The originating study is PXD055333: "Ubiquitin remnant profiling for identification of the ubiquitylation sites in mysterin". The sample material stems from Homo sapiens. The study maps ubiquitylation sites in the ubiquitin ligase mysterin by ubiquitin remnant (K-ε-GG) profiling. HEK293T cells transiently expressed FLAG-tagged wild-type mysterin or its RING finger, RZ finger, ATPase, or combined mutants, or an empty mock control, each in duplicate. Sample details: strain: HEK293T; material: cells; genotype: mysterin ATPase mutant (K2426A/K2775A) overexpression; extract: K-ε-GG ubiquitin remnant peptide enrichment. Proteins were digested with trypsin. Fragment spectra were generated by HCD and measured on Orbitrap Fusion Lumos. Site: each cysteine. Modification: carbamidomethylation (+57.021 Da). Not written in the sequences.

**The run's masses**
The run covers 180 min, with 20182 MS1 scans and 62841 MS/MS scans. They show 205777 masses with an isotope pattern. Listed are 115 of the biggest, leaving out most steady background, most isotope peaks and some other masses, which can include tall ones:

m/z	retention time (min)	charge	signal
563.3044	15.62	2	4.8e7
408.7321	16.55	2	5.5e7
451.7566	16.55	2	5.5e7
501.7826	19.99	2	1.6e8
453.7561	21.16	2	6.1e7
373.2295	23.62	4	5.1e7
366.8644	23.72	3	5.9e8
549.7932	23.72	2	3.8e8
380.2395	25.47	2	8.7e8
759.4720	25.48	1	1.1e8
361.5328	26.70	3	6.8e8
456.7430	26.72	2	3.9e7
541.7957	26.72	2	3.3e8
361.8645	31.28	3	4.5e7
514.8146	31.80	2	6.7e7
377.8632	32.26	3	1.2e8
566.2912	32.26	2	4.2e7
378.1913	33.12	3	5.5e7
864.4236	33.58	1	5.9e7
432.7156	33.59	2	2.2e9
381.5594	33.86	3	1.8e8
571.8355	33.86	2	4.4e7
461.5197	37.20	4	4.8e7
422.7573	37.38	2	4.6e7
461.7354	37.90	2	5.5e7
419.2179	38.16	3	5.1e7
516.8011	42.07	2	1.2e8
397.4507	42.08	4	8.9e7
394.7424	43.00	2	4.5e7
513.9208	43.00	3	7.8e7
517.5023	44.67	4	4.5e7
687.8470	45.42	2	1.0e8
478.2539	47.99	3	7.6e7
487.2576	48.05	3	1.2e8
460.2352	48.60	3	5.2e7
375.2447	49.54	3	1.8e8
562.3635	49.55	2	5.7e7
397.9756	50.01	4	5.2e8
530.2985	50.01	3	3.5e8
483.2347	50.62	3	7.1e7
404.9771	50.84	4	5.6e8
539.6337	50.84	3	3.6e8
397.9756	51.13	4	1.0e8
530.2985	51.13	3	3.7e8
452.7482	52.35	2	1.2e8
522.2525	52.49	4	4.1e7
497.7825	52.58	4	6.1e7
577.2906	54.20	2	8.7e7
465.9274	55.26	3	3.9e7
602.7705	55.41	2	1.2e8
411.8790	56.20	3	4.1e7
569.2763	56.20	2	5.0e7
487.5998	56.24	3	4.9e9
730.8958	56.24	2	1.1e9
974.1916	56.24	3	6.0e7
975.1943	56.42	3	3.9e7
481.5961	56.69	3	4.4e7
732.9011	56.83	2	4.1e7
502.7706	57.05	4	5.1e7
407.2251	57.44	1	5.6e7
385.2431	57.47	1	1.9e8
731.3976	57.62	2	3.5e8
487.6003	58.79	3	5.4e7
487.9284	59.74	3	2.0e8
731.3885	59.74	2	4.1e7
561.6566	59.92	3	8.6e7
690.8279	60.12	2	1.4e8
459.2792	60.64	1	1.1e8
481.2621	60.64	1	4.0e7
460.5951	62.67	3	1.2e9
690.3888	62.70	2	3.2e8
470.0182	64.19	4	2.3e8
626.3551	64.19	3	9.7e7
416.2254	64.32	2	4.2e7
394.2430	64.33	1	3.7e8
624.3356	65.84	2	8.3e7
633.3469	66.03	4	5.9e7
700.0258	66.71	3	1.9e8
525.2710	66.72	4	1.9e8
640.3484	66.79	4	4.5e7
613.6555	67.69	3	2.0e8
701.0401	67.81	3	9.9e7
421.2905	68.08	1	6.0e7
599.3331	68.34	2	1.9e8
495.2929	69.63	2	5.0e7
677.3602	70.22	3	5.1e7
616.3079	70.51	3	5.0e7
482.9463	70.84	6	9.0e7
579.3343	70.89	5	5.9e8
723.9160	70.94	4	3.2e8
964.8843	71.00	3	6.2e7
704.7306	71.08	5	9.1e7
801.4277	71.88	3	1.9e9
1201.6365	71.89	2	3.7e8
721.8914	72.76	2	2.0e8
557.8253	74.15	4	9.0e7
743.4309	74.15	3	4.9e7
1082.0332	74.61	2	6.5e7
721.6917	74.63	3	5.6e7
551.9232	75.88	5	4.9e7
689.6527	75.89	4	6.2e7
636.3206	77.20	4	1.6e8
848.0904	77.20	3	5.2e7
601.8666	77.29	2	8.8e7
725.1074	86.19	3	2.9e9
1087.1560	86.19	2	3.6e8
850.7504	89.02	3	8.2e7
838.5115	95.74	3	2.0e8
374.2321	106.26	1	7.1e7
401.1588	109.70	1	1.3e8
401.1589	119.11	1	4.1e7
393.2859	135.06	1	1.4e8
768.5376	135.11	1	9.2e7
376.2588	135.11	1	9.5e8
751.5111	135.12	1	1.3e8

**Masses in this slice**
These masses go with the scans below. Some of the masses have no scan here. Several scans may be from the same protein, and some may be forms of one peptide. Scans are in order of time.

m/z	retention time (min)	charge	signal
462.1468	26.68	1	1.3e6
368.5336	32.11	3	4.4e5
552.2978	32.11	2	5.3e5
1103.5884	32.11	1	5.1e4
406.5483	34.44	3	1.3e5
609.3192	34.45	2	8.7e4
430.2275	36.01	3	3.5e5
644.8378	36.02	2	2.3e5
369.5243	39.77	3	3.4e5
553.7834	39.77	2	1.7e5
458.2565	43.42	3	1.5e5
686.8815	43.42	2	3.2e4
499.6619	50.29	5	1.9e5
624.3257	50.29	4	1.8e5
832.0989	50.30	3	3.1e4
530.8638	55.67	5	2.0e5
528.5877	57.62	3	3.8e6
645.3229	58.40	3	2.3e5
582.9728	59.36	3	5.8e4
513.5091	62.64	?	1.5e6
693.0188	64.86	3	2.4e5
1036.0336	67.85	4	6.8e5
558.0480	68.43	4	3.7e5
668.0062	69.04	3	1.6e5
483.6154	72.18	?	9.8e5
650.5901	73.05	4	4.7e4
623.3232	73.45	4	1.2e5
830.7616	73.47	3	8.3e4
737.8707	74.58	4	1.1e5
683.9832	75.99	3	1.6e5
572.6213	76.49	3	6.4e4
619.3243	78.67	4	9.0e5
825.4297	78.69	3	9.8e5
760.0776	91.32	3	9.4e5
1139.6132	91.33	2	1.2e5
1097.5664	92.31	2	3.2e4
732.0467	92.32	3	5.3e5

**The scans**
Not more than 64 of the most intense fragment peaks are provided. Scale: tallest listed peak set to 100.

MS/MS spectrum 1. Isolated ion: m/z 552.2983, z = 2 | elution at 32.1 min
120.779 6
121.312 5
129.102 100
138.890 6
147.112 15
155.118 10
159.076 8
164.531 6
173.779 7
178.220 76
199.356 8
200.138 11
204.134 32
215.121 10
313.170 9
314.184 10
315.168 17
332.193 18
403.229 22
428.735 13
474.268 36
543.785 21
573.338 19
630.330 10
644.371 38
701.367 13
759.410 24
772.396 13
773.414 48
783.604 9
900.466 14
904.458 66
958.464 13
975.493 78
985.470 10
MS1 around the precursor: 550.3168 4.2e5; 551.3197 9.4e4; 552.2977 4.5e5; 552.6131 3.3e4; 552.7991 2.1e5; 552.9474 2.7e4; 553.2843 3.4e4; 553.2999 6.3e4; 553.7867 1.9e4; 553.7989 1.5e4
Likeliest peptide: KAMEAVAAQGK
Posterior probability: 0.99
Source protein: Phosphoglycerate mutase 1 (PGAM1, P18669) (or a close relative)
What each peak is: 129.102 y1-H2O, 975.493 y10, 904.458 y9, 773.414 y8, 644.371 y7, 474.268 y5, 204.134 y2, 403.229 y4, 543.785 precursor-NH3^2, 573.338 y6, 332.193 y3, 315.168 y3-NH3, 147.112 y1, 900.466 b9, 958.464 y10-NH3, 772.396 b8, 701.367 b7, 200.138 b2, 314.184 y3-H2O, 630.330 b6, 313.170 b3-H2O

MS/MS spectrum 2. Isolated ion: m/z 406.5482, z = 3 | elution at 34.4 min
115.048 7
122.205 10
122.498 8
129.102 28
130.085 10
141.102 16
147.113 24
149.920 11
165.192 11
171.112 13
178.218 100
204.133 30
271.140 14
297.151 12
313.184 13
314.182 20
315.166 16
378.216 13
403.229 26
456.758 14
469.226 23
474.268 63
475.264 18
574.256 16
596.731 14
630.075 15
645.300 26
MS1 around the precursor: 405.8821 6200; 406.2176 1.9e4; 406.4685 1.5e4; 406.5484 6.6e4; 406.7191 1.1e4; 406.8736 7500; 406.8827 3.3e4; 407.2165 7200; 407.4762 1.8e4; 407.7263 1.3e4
Relative to scan 1, the neutral mass is about 114.04 Da heavier. Recurring here: that scan's y1, y2, y4 and y5. Moved by the same mass: that scan's b2 to 314.182.
Likeliest peptide: K(+114.04)AMEAVAAQGK
Posterior probability: 0.99
Source protein: Phosphoglycerate mutase 1 (PGAM1, P18669) (or a close relative)
What each peak is: 474.268 y5, 204.133 y2, 129.102 y1-H2O, 403.229 y4, 645.300 b5, 147.113 y1, 314.182 b2, 315.166 y3-NH3, 574.256 b4, 271.140 internal-AAQ, 313.184 internal-AVAA, 171.112 internal-AV, 297.151 b2-NH3, 130.085 y1-NH3

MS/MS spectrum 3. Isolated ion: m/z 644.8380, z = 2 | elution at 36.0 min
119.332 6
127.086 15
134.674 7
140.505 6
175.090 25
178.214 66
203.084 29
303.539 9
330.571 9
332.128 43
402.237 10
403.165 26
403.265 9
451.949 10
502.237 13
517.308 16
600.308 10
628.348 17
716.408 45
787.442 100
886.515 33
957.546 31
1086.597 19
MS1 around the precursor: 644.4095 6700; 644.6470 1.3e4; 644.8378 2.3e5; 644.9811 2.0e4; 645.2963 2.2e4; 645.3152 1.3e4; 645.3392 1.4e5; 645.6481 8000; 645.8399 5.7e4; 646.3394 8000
Likeliest peptide: AMEAVAAQGK(+114.04)AK
Posterior probability: 0.90
Not ruled out: AMEAVAAQGKAK(+114.04) (0.05)
The doubt is over which residue is modified.
Source protein: Phosphoglycerate mutase 1 (PGAM1, P18669) (or a close relative)
What each peak is for the leading candidate: 787.442 y7, 716.408 y6, 332.128 b3, 886.515 y8, 957.546 y9, 203.084 b2, 403.165 b4, 175.090 a2, 1086.597 y10, 628.348 y5-NH3, 517.308 y4, 502.237 b5, 600.308 y11-H2O^2

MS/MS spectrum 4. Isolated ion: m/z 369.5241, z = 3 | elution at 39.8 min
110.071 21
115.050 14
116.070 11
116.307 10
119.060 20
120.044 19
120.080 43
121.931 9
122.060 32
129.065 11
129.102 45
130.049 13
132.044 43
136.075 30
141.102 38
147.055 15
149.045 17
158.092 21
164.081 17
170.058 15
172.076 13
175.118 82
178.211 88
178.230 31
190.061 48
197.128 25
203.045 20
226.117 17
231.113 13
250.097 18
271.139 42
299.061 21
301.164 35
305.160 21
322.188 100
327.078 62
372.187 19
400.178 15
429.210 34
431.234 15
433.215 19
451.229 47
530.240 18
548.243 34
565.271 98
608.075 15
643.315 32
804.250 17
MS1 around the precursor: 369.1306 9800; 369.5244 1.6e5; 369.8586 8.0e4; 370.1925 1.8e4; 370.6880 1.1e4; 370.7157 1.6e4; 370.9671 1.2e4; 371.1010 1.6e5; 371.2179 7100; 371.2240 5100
Likeliest peptide: GK(+114.04)ELNEFR
Posterior probability: 0.99
Source protein: Prefoldin subunit 2 (PFDN2, Q9UHV9)
What each peak is: 322.188 y2, 565.271 y4, 175.118 y1, 451.229 y3, 120.080 immonium F, 429.210 b3, 548.243 y4-NH3, 305.160 y2-NH3, 158.092 y1-NH3, 433.215 y3-H2O, 226.117 y3^2

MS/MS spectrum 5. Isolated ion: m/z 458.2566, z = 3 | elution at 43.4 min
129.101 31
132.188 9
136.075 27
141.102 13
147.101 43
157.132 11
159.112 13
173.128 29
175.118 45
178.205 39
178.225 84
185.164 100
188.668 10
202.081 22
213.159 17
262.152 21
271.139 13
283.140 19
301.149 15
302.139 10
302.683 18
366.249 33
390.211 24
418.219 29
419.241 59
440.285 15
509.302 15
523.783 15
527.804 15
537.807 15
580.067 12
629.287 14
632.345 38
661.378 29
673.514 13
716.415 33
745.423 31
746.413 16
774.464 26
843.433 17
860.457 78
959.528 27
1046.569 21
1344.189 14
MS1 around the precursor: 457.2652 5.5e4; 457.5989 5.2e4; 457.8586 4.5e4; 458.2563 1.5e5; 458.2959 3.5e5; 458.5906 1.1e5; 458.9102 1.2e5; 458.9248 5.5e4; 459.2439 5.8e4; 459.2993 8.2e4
Likeliest peptide: VINSVDIK(+114.04)QSR
Posterior probability: 0.99
Source protein: WD repeat-containing protein 1 (WDR1, O75083)
What each peak is: 185.164 a2, 860.457 y6, 175.118 y1, 632.345 y4, 745.423 y5, 959.528 y7, 390.211 y3, 262.152 y2, 1046.569 y8, 283.140 internal-NSV-H2O, 213.159 b2, 843.433 y6-NH3, 301.149 internal-NSV, 523.783 y8^2

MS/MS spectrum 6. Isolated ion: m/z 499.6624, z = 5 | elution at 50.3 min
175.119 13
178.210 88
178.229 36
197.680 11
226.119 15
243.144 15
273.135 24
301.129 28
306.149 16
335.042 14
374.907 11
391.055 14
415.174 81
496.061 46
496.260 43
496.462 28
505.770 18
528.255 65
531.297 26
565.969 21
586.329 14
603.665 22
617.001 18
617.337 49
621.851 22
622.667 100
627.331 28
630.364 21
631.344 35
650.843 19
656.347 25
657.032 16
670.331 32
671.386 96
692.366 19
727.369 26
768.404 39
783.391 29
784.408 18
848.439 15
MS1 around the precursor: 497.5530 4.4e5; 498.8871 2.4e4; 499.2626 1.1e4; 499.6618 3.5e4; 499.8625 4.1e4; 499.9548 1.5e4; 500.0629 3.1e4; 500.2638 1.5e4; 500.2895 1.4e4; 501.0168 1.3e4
Likeliest peptide: HYGGLTGLNKAETAAK(+114.04)HGEAQVK
Posterior probability: 0.98
Source protein: Phosphoglycerate mutase 1 (PGAM1, P18669) (or a close relative)
What each peak is: 622.667 y17^3, 415.174 b4, 528.255 b5, 496.061 precursor-H2O^5, 496.260 precursor-NH3^5, 768.404 y7, 631.344 y6, 783.391 b22^3, 496.462 precursor-NH3^5 isotope, 301.129 b2, 627.331 y11^2, 727.369 y13^2, 656.347 y18^3, 273.135 a2, 603.665 y16^3, 565.969 y15^3, 505.770 y8^2, 306.149 b6-H2O^2, 848.439 y15^2, 243.144 internal-NK

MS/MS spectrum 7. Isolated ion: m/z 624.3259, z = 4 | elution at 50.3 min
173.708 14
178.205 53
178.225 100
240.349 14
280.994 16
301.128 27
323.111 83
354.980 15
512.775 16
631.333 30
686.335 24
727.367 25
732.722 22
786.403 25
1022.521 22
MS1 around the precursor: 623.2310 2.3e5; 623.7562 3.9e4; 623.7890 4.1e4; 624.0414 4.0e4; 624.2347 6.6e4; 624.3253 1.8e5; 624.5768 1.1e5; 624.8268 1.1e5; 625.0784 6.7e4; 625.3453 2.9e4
Same neutral mass as scan 6, at another charge and at about the same time. Shared peaks include that scan's b2, y6 and y13^2.
Likeliest peptide: HYGGLTGLNKAETAAK(+114.04)HGEAQVK
Posterior probability: 0.50
Not ruled out: HYGGLTGLNK(+114.04)AETAAKHGEAQVK (0.10)
The doubt is over which residue is modified.
Source protein: Phosphoglycerate mutase 1 (PGAM1, P18669) (or a close relative), if the peptide is right
What each peak is for the leading candidate: 631.333 y6, 301.128 b2, 786.403 y22^3, 727.367 y13^2

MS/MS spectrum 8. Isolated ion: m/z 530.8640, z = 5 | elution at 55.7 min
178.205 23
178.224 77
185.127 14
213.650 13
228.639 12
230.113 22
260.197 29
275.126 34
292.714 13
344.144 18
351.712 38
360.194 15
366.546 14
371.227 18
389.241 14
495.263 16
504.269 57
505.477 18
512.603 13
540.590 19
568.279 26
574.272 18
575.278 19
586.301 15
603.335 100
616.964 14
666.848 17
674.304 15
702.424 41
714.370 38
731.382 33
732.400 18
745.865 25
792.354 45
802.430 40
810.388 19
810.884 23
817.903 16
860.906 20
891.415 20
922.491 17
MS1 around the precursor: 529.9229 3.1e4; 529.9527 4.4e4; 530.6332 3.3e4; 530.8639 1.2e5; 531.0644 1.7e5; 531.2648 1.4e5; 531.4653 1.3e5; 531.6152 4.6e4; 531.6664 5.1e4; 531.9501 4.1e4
Likeliest peptide: HHSENKGLDK(+114.04)VMETQAQVDELK
Posterior probability: 0.50
Not ruled out: HHSENK(+114.04)GLDKVMETQAQVDELK (0.40)
The doubt is over which residue is modified.
Source protein: Vesicle-associated membrane protein 7 (VAMP7, P51809)
What each peak is for the leading candidate: 603.335 y5, 504.269 y4, 802.430 y7, 714.370 y6-NH3, 275.126 b2, 731.382 y6, 260.197 y2, 745.865 b12^2, 810.884 b13^2 isotope, 230.113 internal-TQ, 860.906 b14^2, 540.590 b13^3, 810.388 b13^2, 574.272 b14^3, 371.227 y3-H2O, 344.144 b3-H2O, 586.301 y5-NH3, 616.964 b15^3, 389.241 y3

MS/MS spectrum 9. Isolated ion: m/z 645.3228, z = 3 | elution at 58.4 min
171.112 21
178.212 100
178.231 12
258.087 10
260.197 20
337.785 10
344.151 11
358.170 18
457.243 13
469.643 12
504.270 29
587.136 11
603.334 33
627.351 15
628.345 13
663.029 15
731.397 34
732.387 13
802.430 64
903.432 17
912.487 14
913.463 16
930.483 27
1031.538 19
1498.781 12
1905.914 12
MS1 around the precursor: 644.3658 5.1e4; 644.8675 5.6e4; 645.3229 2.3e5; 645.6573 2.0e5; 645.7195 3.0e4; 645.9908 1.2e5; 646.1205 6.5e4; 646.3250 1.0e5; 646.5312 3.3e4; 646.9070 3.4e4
Likeliest peptide: GLDK(+114.04)VM(+15.99)ETQAQVDELK
Posterior probability: 0.99
Source protein: Vesicle-associated membrane protein 7 (VAMP7, P51809)
What each peak is: 802.430 y7, 731.397 y6, 603.334 y5, 504.270 y4, 930.483 y8, 171.112 b2, 260.197 y2, 1031.538 y9, 358.170 internal-DK(+114.04), 903.432 b7, 913.463 y8-NH3, 627.351 b5, 912.487 y8-H2O, 457.243 y8-NH3^2

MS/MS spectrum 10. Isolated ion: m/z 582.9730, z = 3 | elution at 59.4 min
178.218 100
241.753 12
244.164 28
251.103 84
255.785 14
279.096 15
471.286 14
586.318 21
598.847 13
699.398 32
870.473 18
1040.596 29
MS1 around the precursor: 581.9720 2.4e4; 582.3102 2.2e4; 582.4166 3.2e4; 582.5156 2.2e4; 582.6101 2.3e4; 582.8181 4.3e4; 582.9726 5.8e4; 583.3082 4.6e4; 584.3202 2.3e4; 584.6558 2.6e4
Likeliest peptide: DYSGQGVVK(+114.04)LDVQPK
Posterior probability: 0.99
Source protein: WD repeat-containing protein 1 (WDR1, O75083)
What each peak is: 251.103 a2, 699.398 y6, 1040.596 y8, 244.164 y2, 586.318 y5, 279.096 b2, 471.286 y4, 598.847 y10^2

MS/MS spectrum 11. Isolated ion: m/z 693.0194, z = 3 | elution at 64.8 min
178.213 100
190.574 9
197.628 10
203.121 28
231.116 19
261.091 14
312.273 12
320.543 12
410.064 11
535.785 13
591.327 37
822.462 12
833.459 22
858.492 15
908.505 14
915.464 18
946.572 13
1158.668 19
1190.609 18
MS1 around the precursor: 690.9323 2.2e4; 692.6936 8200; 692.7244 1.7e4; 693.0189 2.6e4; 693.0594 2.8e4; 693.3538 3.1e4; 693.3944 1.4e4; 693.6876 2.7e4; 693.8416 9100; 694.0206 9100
Likeliest peptide: VMETQAQVDELK(+114.04)GIM(+15.99)VR
Posterior probability: 0.90
Source protein: Vesicle-associated membrane protein 7 (VAMP7, P51809)
What each peak is: 591.327 y5, 203.121 a2, 833.459 y6, 231.116 b2, 1190.609 y9, 915.464 y15-NH3^2

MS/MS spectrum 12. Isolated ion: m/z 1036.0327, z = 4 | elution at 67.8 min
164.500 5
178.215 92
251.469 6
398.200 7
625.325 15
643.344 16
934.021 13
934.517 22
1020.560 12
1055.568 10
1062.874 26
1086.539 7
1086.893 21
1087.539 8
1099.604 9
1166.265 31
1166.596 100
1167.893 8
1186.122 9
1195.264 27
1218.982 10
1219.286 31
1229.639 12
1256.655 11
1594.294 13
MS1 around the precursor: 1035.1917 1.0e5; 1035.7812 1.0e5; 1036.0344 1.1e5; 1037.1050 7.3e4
Likeliest peptide: unidentified

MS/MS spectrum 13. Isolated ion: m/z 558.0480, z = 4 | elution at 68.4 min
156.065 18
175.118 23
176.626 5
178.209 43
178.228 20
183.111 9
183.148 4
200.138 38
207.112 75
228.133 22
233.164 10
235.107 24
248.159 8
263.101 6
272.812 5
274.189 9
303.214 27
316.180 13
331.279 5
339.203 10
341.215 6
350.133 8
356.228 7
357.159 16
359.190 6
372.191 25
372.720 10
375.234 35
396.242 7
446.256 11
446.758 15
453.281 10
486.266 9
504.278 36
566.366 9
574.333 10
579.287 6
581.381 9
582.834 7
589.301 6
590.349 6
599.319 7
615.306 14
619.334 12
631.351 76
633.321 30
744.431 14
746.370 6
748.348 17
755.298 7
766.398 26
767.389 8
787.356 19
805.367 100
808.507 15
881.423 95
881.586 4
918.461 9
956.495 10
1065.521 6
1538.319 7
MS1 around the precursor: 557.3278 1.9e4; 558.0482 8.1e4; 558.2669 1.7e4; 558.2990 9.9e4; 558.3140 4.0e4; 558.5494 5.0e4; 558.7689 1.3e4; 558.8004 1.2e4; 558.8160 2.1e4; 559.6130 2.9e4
Likeliest peptide: NLKPIK(+114.04)PMQFLGDEETVR
Posterior probability: 0.99
Source protein: Phosphoglycerate mutase 1 (PGAM1, P18669)
What each peak is: 805.367 y7, 200.138 a2, 504.278 y4, 375.234 y3, 633.321 y5, 175.118 y1, 228.133 b2, 787.356 y7-H2O, 748.348 y6, 357.159 internal-PMQ, 808.507 b6, 615.306 y5-H2O, 339.203 b3-NH3, 453.281 b4, 274.189 y2, 486.266 y4-H2O, 918.461 y8, 566.366 b5, 581.381 internal-KPIK(+114.04), 356.228 b3, 582.834 b9^2, 396.242 b6-NH3^2, 1065.521 y9

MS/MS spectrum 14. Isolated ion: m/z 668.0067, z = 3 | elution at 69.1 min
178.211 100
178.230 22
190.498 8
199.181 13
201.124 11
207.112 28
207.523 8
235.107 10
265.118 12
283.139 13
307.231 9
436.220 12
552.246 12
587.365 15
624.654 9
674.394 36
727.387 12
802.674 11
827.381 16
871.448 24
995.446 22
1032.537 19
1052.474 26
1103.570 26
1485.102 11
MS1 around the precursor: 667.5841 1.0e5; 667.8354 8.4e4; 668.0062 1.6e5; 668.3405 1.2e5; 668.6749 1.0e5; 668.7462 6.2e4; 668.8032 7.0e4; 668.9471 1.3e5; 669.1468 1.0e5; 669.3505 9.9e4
Likeliest peptide: YAPSGFYIASGDVSGK(+114.04)LR
Posterior probability: 0.90
Source protein: WD repeat-containing protein 1 (WDR1, O75083)
What each peak is: 674.394 y5, 207.112 a2, 1103.570 y10, 871.448 y7-NH3, 1032.537 y9, 587.365 y4, 552.246 internal-PSGFY, 235.107 b2

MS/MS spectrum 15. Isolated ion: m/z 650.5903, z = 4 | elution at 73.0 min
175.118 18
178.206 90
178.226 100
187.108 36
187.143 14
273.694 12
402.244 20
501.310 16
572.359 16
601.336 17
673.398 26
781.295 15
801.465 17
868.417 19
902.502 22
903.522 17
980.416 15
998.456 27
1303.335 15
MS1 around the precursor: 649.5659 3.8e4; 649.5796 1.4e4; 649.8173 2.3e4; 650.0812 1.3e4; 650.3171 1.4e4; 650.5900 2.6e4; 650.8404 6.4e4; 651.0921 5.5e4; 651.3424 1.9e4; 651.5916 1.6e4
Likeliest peptide: DVYDKVDYLSSLGK(+114.04)TQTAVVQR
Posterior probability: 0.85
Source protein: Flotillin-2 (FLOT2, Q14254)
What each peak is: 187.108 a2, 998.456 b8, 673.398 y6, 902.502 y8, 402.244 y3, 175.118 y1, 601.336 y10^2, 801.465 y7, 501.310 y4, 572.359 y5

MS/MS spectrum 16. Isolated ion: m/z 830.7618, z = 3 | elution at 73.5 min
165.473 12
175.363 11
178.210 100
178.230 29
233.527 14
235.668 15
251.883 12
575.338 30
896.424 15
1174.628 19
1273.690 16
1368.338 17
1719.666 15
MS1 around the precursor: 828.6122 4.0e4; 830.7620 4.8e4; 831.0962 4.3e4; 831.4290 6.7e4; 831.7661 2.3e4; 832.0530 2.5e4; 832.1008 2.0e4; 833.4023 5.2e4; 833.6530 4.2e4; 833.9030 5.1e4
Likeliest peptide: GLDKVM(+15.99)ETQAQVDELK(+114.04)GIMVR
Posterior probability: 0.60
Source protein: Vesicle-associated membrane protein 7 (VAMP7, P51809), if the peptide is right
What each peak is: 575.338 y5, 1174.628 y9, 1273.690 y10

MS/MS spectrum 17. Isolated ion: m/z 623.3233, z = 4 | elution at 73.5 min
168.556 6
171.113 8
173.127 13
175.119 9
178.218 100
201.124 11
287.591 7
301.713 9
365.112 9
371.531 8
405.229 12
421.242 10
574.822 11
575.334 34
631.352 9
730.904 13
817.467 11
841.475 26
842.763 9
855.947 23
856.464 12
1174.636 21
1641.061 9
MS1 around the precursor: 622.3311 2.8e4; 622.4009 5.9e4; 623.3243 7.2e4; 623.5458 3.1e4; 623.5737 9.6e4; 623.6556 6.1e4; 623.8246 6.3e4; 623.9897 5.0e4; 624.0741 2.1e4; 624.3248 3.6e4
Likeliest peptide: GLDKVM(+15.99)ETQAQVDELK(+114.04)GIMVR
Posterior probability: 0.90
Source protein: Vesicle-associated membrane protein 7 (VAMP7, P51809)
What each peak is: 575.334 y5, 1174.636 y9, 405.229 y3, 817.467 y6, 175.119 y1, 171.113 b2

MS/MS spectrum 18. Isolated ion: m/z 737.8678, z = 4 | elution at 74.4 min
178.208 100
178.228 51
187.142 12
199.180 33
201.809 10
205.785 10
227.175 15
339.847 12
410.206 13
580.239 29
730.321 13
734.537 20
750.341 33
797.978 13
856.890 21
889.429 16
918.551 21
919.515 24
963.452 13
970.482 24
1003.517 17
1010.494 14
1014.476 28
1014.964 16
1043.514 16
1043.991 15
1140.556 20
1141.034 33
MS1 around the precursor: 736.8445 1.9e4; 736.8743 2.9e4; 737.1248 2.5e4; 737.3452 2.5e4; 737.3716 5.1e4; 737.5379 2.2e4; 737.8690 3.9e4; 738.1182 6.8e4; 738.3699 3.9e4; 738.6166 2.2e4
Likeliest peptide: LLEAK(+114.04)GPVTDVAYSHDGAFLAVCDASK
Posterior probability: 0.90
Source protein: WD repeat-containing protein 1 (WDR1, O75083)
What each peak is: 199.180 a2, 750.341 y7, 580.239 y5, 1043.514 b19^2, 227.175 b2, 1010.494 y9, 963.452 y18^2

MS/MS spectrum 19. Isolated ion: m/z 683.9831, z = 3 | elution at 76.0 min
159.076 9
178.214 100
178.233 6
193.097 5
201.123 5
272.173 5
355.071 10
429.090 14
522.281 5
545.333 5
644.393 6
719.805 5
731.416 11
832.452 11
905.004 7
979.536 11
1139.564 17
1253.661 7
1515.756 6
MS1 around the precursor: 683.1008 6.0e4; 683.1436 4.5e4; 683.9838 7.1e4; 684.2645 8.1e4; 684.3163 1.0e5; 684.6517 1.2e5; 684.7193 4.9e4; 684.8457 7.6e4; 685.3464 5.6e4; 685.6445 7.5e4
Likeliest peptide: DAGYEFDICFTSVQK(+114.04)R
Posterior probability: 0.90
Source protein: Phosphoglycerate mutase 1 (PGAM1, P18669)
What each peak is: 1139.564 y8, 979.536 y7, 731.416 y5, 159.076 a2, 644.393 y4

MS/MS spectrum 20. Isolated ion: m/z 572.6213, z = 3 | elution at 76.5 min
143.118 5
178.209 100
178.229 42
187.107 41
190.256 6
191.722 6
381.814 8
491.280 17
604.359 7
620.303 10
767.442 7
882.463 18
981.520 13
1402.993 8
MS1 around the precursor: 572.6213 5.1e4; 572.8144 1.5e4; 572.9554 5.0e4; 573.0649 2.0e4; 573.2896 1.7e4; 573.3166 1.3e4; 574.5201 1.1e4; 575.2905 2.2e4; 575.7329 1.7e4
Likeliest peptide: DVYDK(+114.04)VDYLSSLGK
Posterior probability: 0.90
Source protein: Flotillin-2 (FLOT2, Q14254)
What each peak is: 187.107 a2, 882.463 y8, 491.280 y5, 981.520 y9, 620.303 internal-VYDK(+114.04), 767.442 y7, 604.359 y6

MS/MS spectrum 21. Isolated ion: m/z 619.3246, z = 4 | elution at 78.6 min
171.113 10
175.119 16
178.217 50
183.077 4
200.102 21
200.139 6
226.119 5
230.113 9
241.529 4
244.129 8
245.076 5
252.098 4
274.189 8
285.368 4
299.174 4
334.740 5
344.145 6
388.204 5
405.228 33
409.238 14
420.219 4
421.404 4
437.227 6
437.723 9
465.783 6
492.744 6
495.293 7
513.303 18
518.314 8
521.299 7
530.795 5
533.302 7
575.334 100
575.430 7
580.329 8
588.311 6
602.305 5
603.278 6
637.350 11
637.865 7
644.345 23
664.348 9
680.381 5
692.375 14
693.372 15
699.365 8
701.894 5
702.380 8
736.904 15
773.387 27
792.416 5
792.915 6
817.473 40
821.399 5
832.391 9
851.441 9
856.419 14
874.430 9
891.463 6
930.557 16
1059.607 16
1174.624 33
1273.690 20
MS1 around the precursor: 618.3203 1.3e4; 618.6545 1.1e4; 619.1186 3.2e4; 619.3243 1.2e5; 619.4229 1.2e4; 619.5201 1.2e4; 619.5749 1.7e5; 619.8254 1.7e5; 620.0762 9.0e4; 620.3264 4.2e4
Against scan 17, the neutral mass is about 15.99 Da lighter. The peaks in common include that scan's b2, y1, y3, y5, y6 and y9.
Likeliest peptide: GLDKVMETQAQVDELK(+114.04)GIMVR
Posterior probability: 0.99
Source protein: Vesicle-associated membrane protein 7 (VAMP7, P51809)
What each peak is: 575.334 y5, 817.473 y6, 1174.624 y9, 405.228 y3, 773.387 b7, 644.345 b6, 200.102 internal-QA, 1273.690 y10, 513.303 b5, 1059.607 y8, 175.119 y1, 930.557 y7, 736.904 y12^2, 692.375 y11-H2O^2, 409.238 y6^2, 856.419 b8-H2O, 637.350 y10^2, 171.113 b2, 851.441 y14^2, 230.113 internal-TQ, 874.430 b8, 437.723 b8^2, 518.314 y4, 274.189 y2, 244.129 internal-DK, 521.299 y8-H2O^2, 495.293 b5-H2O, 492.744 b9-H2O^2, 792.915 y13-NH3^2 isotope, 344.145 internal-VDE, 465.783 y7^2, 792.416 y13-NH3^2, 245.076 internal-DE, 388.204 y3-NH3, 299.174 internal-AQV

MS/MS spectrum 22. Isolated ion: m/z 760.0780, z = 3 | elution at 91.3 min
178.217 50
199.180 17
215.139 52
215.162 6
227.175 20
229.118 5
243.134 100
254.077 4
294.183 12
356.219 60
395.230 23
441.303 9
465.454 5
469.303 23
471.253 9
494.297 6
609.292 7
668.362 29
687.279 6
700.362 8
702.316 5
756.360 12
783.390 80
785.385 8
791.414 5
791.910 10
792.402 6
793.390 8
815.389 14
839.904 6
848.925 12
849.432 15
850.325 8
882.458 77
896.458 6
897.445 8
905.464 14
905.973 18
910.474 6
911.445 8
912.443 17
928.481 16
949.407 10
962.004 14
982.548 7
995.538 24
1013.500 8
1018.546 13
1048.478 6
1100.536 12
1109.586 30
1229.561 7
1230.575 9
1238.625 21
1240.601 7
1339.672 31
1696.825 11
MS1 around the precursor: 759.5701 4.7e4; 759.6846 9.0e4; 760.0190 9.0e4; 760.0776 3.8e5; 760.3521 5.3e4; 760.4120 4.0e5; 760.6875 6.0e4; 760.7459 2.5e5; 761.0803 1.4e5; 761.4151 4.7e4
Likeliest peptide: LELLIDK(+114.04)TENLVDSSVTFK
Posterior probability: 0.99
Source protein: Vesicle-associated membrane protein 7 (VAMP7, P51809)
What each peak is: 243.134 b2, 783.390 y7, 882.458 y8, 356.219 b3, 215.139 a2, 1339.672 y12, 1109.586 y10, 668.362 y6, 995.538 y9, 395.230 y3, 469.303 b4, 1238.625 y11, 227.175 internal-LL, 905.973 y15^2 isotope, 199.180 internal-LL-CO, 849.432 y14^2 isotope, 905.464 y15^2, 962.004 y16^2, 1018.546 y17^2, 848.925 y14^2, 294.183 y2, 1696.825 y14, 791.910 y13^2 isotope, 471.253 internal-IDK(+114.04), 494.297 y4, 896.458 y15-H2O^2, 791.414 y13^2, 229.118 internal-ID

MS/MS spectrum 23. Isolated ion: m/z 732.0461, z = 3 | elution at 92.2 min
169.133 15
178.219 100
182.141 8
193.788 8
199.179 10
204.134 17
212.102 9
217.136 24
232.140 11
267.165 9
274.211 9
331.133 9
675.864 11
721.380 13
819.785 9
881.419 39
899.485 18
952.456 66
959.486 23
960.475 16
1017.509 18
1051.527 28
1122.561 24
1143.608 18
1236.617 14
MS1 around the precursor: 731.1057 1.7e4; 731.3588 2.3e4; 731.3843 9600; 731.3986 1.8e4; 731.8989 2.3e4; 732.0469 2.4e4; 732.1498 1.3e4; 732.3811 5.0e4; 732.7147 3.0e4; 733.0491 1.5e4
Likeliest peptide: IMTEK(+114.04)ELLAVACEQFLGK
Posterior probability: 0.90
Source protein: Flotillin-2 (FLOT2, Q14254)
What each peak is: 952.456 y8, 881.419 y7, 1051.527 y9, 217.136 a2, 1122.561 y10, 959.486 b7, 1143.608 b9, 204.134 y2

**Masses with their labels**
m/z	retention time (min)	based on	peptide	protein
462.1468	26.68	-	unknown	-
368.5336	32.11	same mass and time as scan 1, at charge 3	KAMEAVAAQGK	PGAM1 (or a close relative)
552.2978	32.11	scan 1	KAMEAVAAQGK	PGAM1 (or a close relative)
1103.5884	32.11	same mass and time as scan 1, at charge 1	KAMEAVAAQGK	PGAM1 (or a close relative)
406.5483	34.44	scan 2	K(+114.04)AMEAVAAQGK	PGAM1 (or a close relative)
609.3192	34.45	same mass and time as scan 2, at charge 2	K(+114.04)AMEAVAAQGK	PGAM1 (or a close relative)
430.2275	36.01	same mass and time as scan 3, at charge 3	AMEAVAAQGK(+114.04)AK (site uncertain)	PGAM1 (or a close relative)
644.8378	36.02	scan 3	AMEAVAAQGK(+114.04)AK (site uncertain)	PGAM1 (or a close relative)
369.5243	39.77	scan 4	GK(+114.04)ELNEFR	PFDN2
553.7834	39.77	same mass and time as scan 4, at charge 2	GK(+114.04)ELNEFR	PFDN2
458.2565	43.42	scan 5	VINSVDIK(+114.04)QSR	WDR1
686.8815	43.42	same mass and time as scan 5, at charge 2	VINSVDIK(+114.04)QSR	WDR1
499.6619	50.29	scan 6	HYGGLTGLNKAETAAK(+114.04)HGEAQVK	PGAM1 (or a close relative)
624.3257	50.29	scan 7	HYGGLTGLNKAETAAK(+114.04)HGEAQVK (uncertain)	PGAM1 (or a close relative), if the peptide is right
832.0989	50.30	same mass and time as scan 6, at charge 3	HYGGLTGLNKAETAAK(+114.04)HGEAQVK	PGAM1 (or a close relative)
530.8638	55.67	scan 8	HHSENKGLDK(+114.04)VMETQAQVDELK (site uncertain)	VAMP7
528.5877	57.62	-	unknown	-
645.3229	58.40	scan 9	GLDK(+114.04)VM(+15.99)ETQAQVDELK	VAMP7
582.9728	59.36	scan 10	DYSGQGVVK(+114.04)LDVQPK	WDR1
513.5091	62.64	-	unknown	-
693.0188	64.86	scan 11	VMETQAQVDELK(+114.04)GIM(+15.99)VR	VAMP7
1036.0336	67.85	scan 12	unknown	-
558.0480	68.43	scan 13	NLKPIK(+114.04)PMQFLGDEETVR	PGAM1
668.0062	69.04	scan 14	YAPSGFYIASGDVSGK(+114.04)LR	WDR1
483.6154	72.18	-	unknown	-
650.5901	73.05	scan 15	DVYDKVDYLSSLGK(+114.04)TQTAVVQR	FLOT2
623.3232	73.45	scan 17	GLDKVM(+15.99)ETQAQVDELK(+114.04)GIMVR	VAMP7
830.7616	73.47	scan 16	GLDKVM(+15.99)ETQAQVDELK(+114.04)GIMVR (uncertain)	VAMP7, if the peptide is right
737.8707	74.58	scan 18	LLEAK(+114.04)GPVTDVAYSHDGAFLAVCDASK	WDR1
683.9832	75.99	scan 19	DAGYEFDICFTSVQK(+114.04)R	PGAM1
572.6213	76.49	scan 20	DVYDK(+114.04)VDYLSSLGK	FLOT2
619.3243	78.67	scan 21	GLDKVMETQAQVDELK(+114.04)GIMVR	VAMP7
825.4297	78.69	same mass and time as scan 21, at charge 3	GLDKVMETQAQVDELK(+114.04)GIMVR	VAMP7
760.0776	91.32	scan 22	LELLIDK(+114.04)TENLVDSSVTFK	VAMP7
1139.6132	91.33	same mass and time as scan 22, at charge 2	LELLIDK(+114.04)TENLVDSSVTFK	VAMP7
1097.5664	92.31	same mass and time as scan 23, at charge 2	IMTEK(+114.04)ELLAVACEQFLGK	FLOT2
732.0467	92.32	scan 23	IMTEK(+114.04)ELLAVACEQFLGK	FLOT2

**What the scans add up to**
- Scans 1, 2, 3, 6, 13 and 19: 5 peptides of Phosphoglycerate mutase 1 (PGAM1, P18669). These scans cover residues 47-62, 91-113 and 223-253 of its 254 residues. 3 of the peptides could also come from a close relative. Scan 7 may belong here too.
- Scans 5, 10, 14 and 18: 4 peptides of WD repeat-containing protein 1 (WDR1, O75083). These scans cover residues 66-83, 148-158, 397-411 and 485-511 of its 606 residues.
- Scans 8, 9, 11, 17, 21 and 22: 5 peptides of Vesicle-associated membrane protein 7 (VAMP7, P51809). These scans cover residues 116-142 and 154-172 of its 220 residues. Scan 16 may belong here too.
- Scans 15, 20 and 23: 3 peptides of Flotillin-2 (FLOT2, Q14254). These scans cover residues 77-94 and 156-177 of its 428 residues.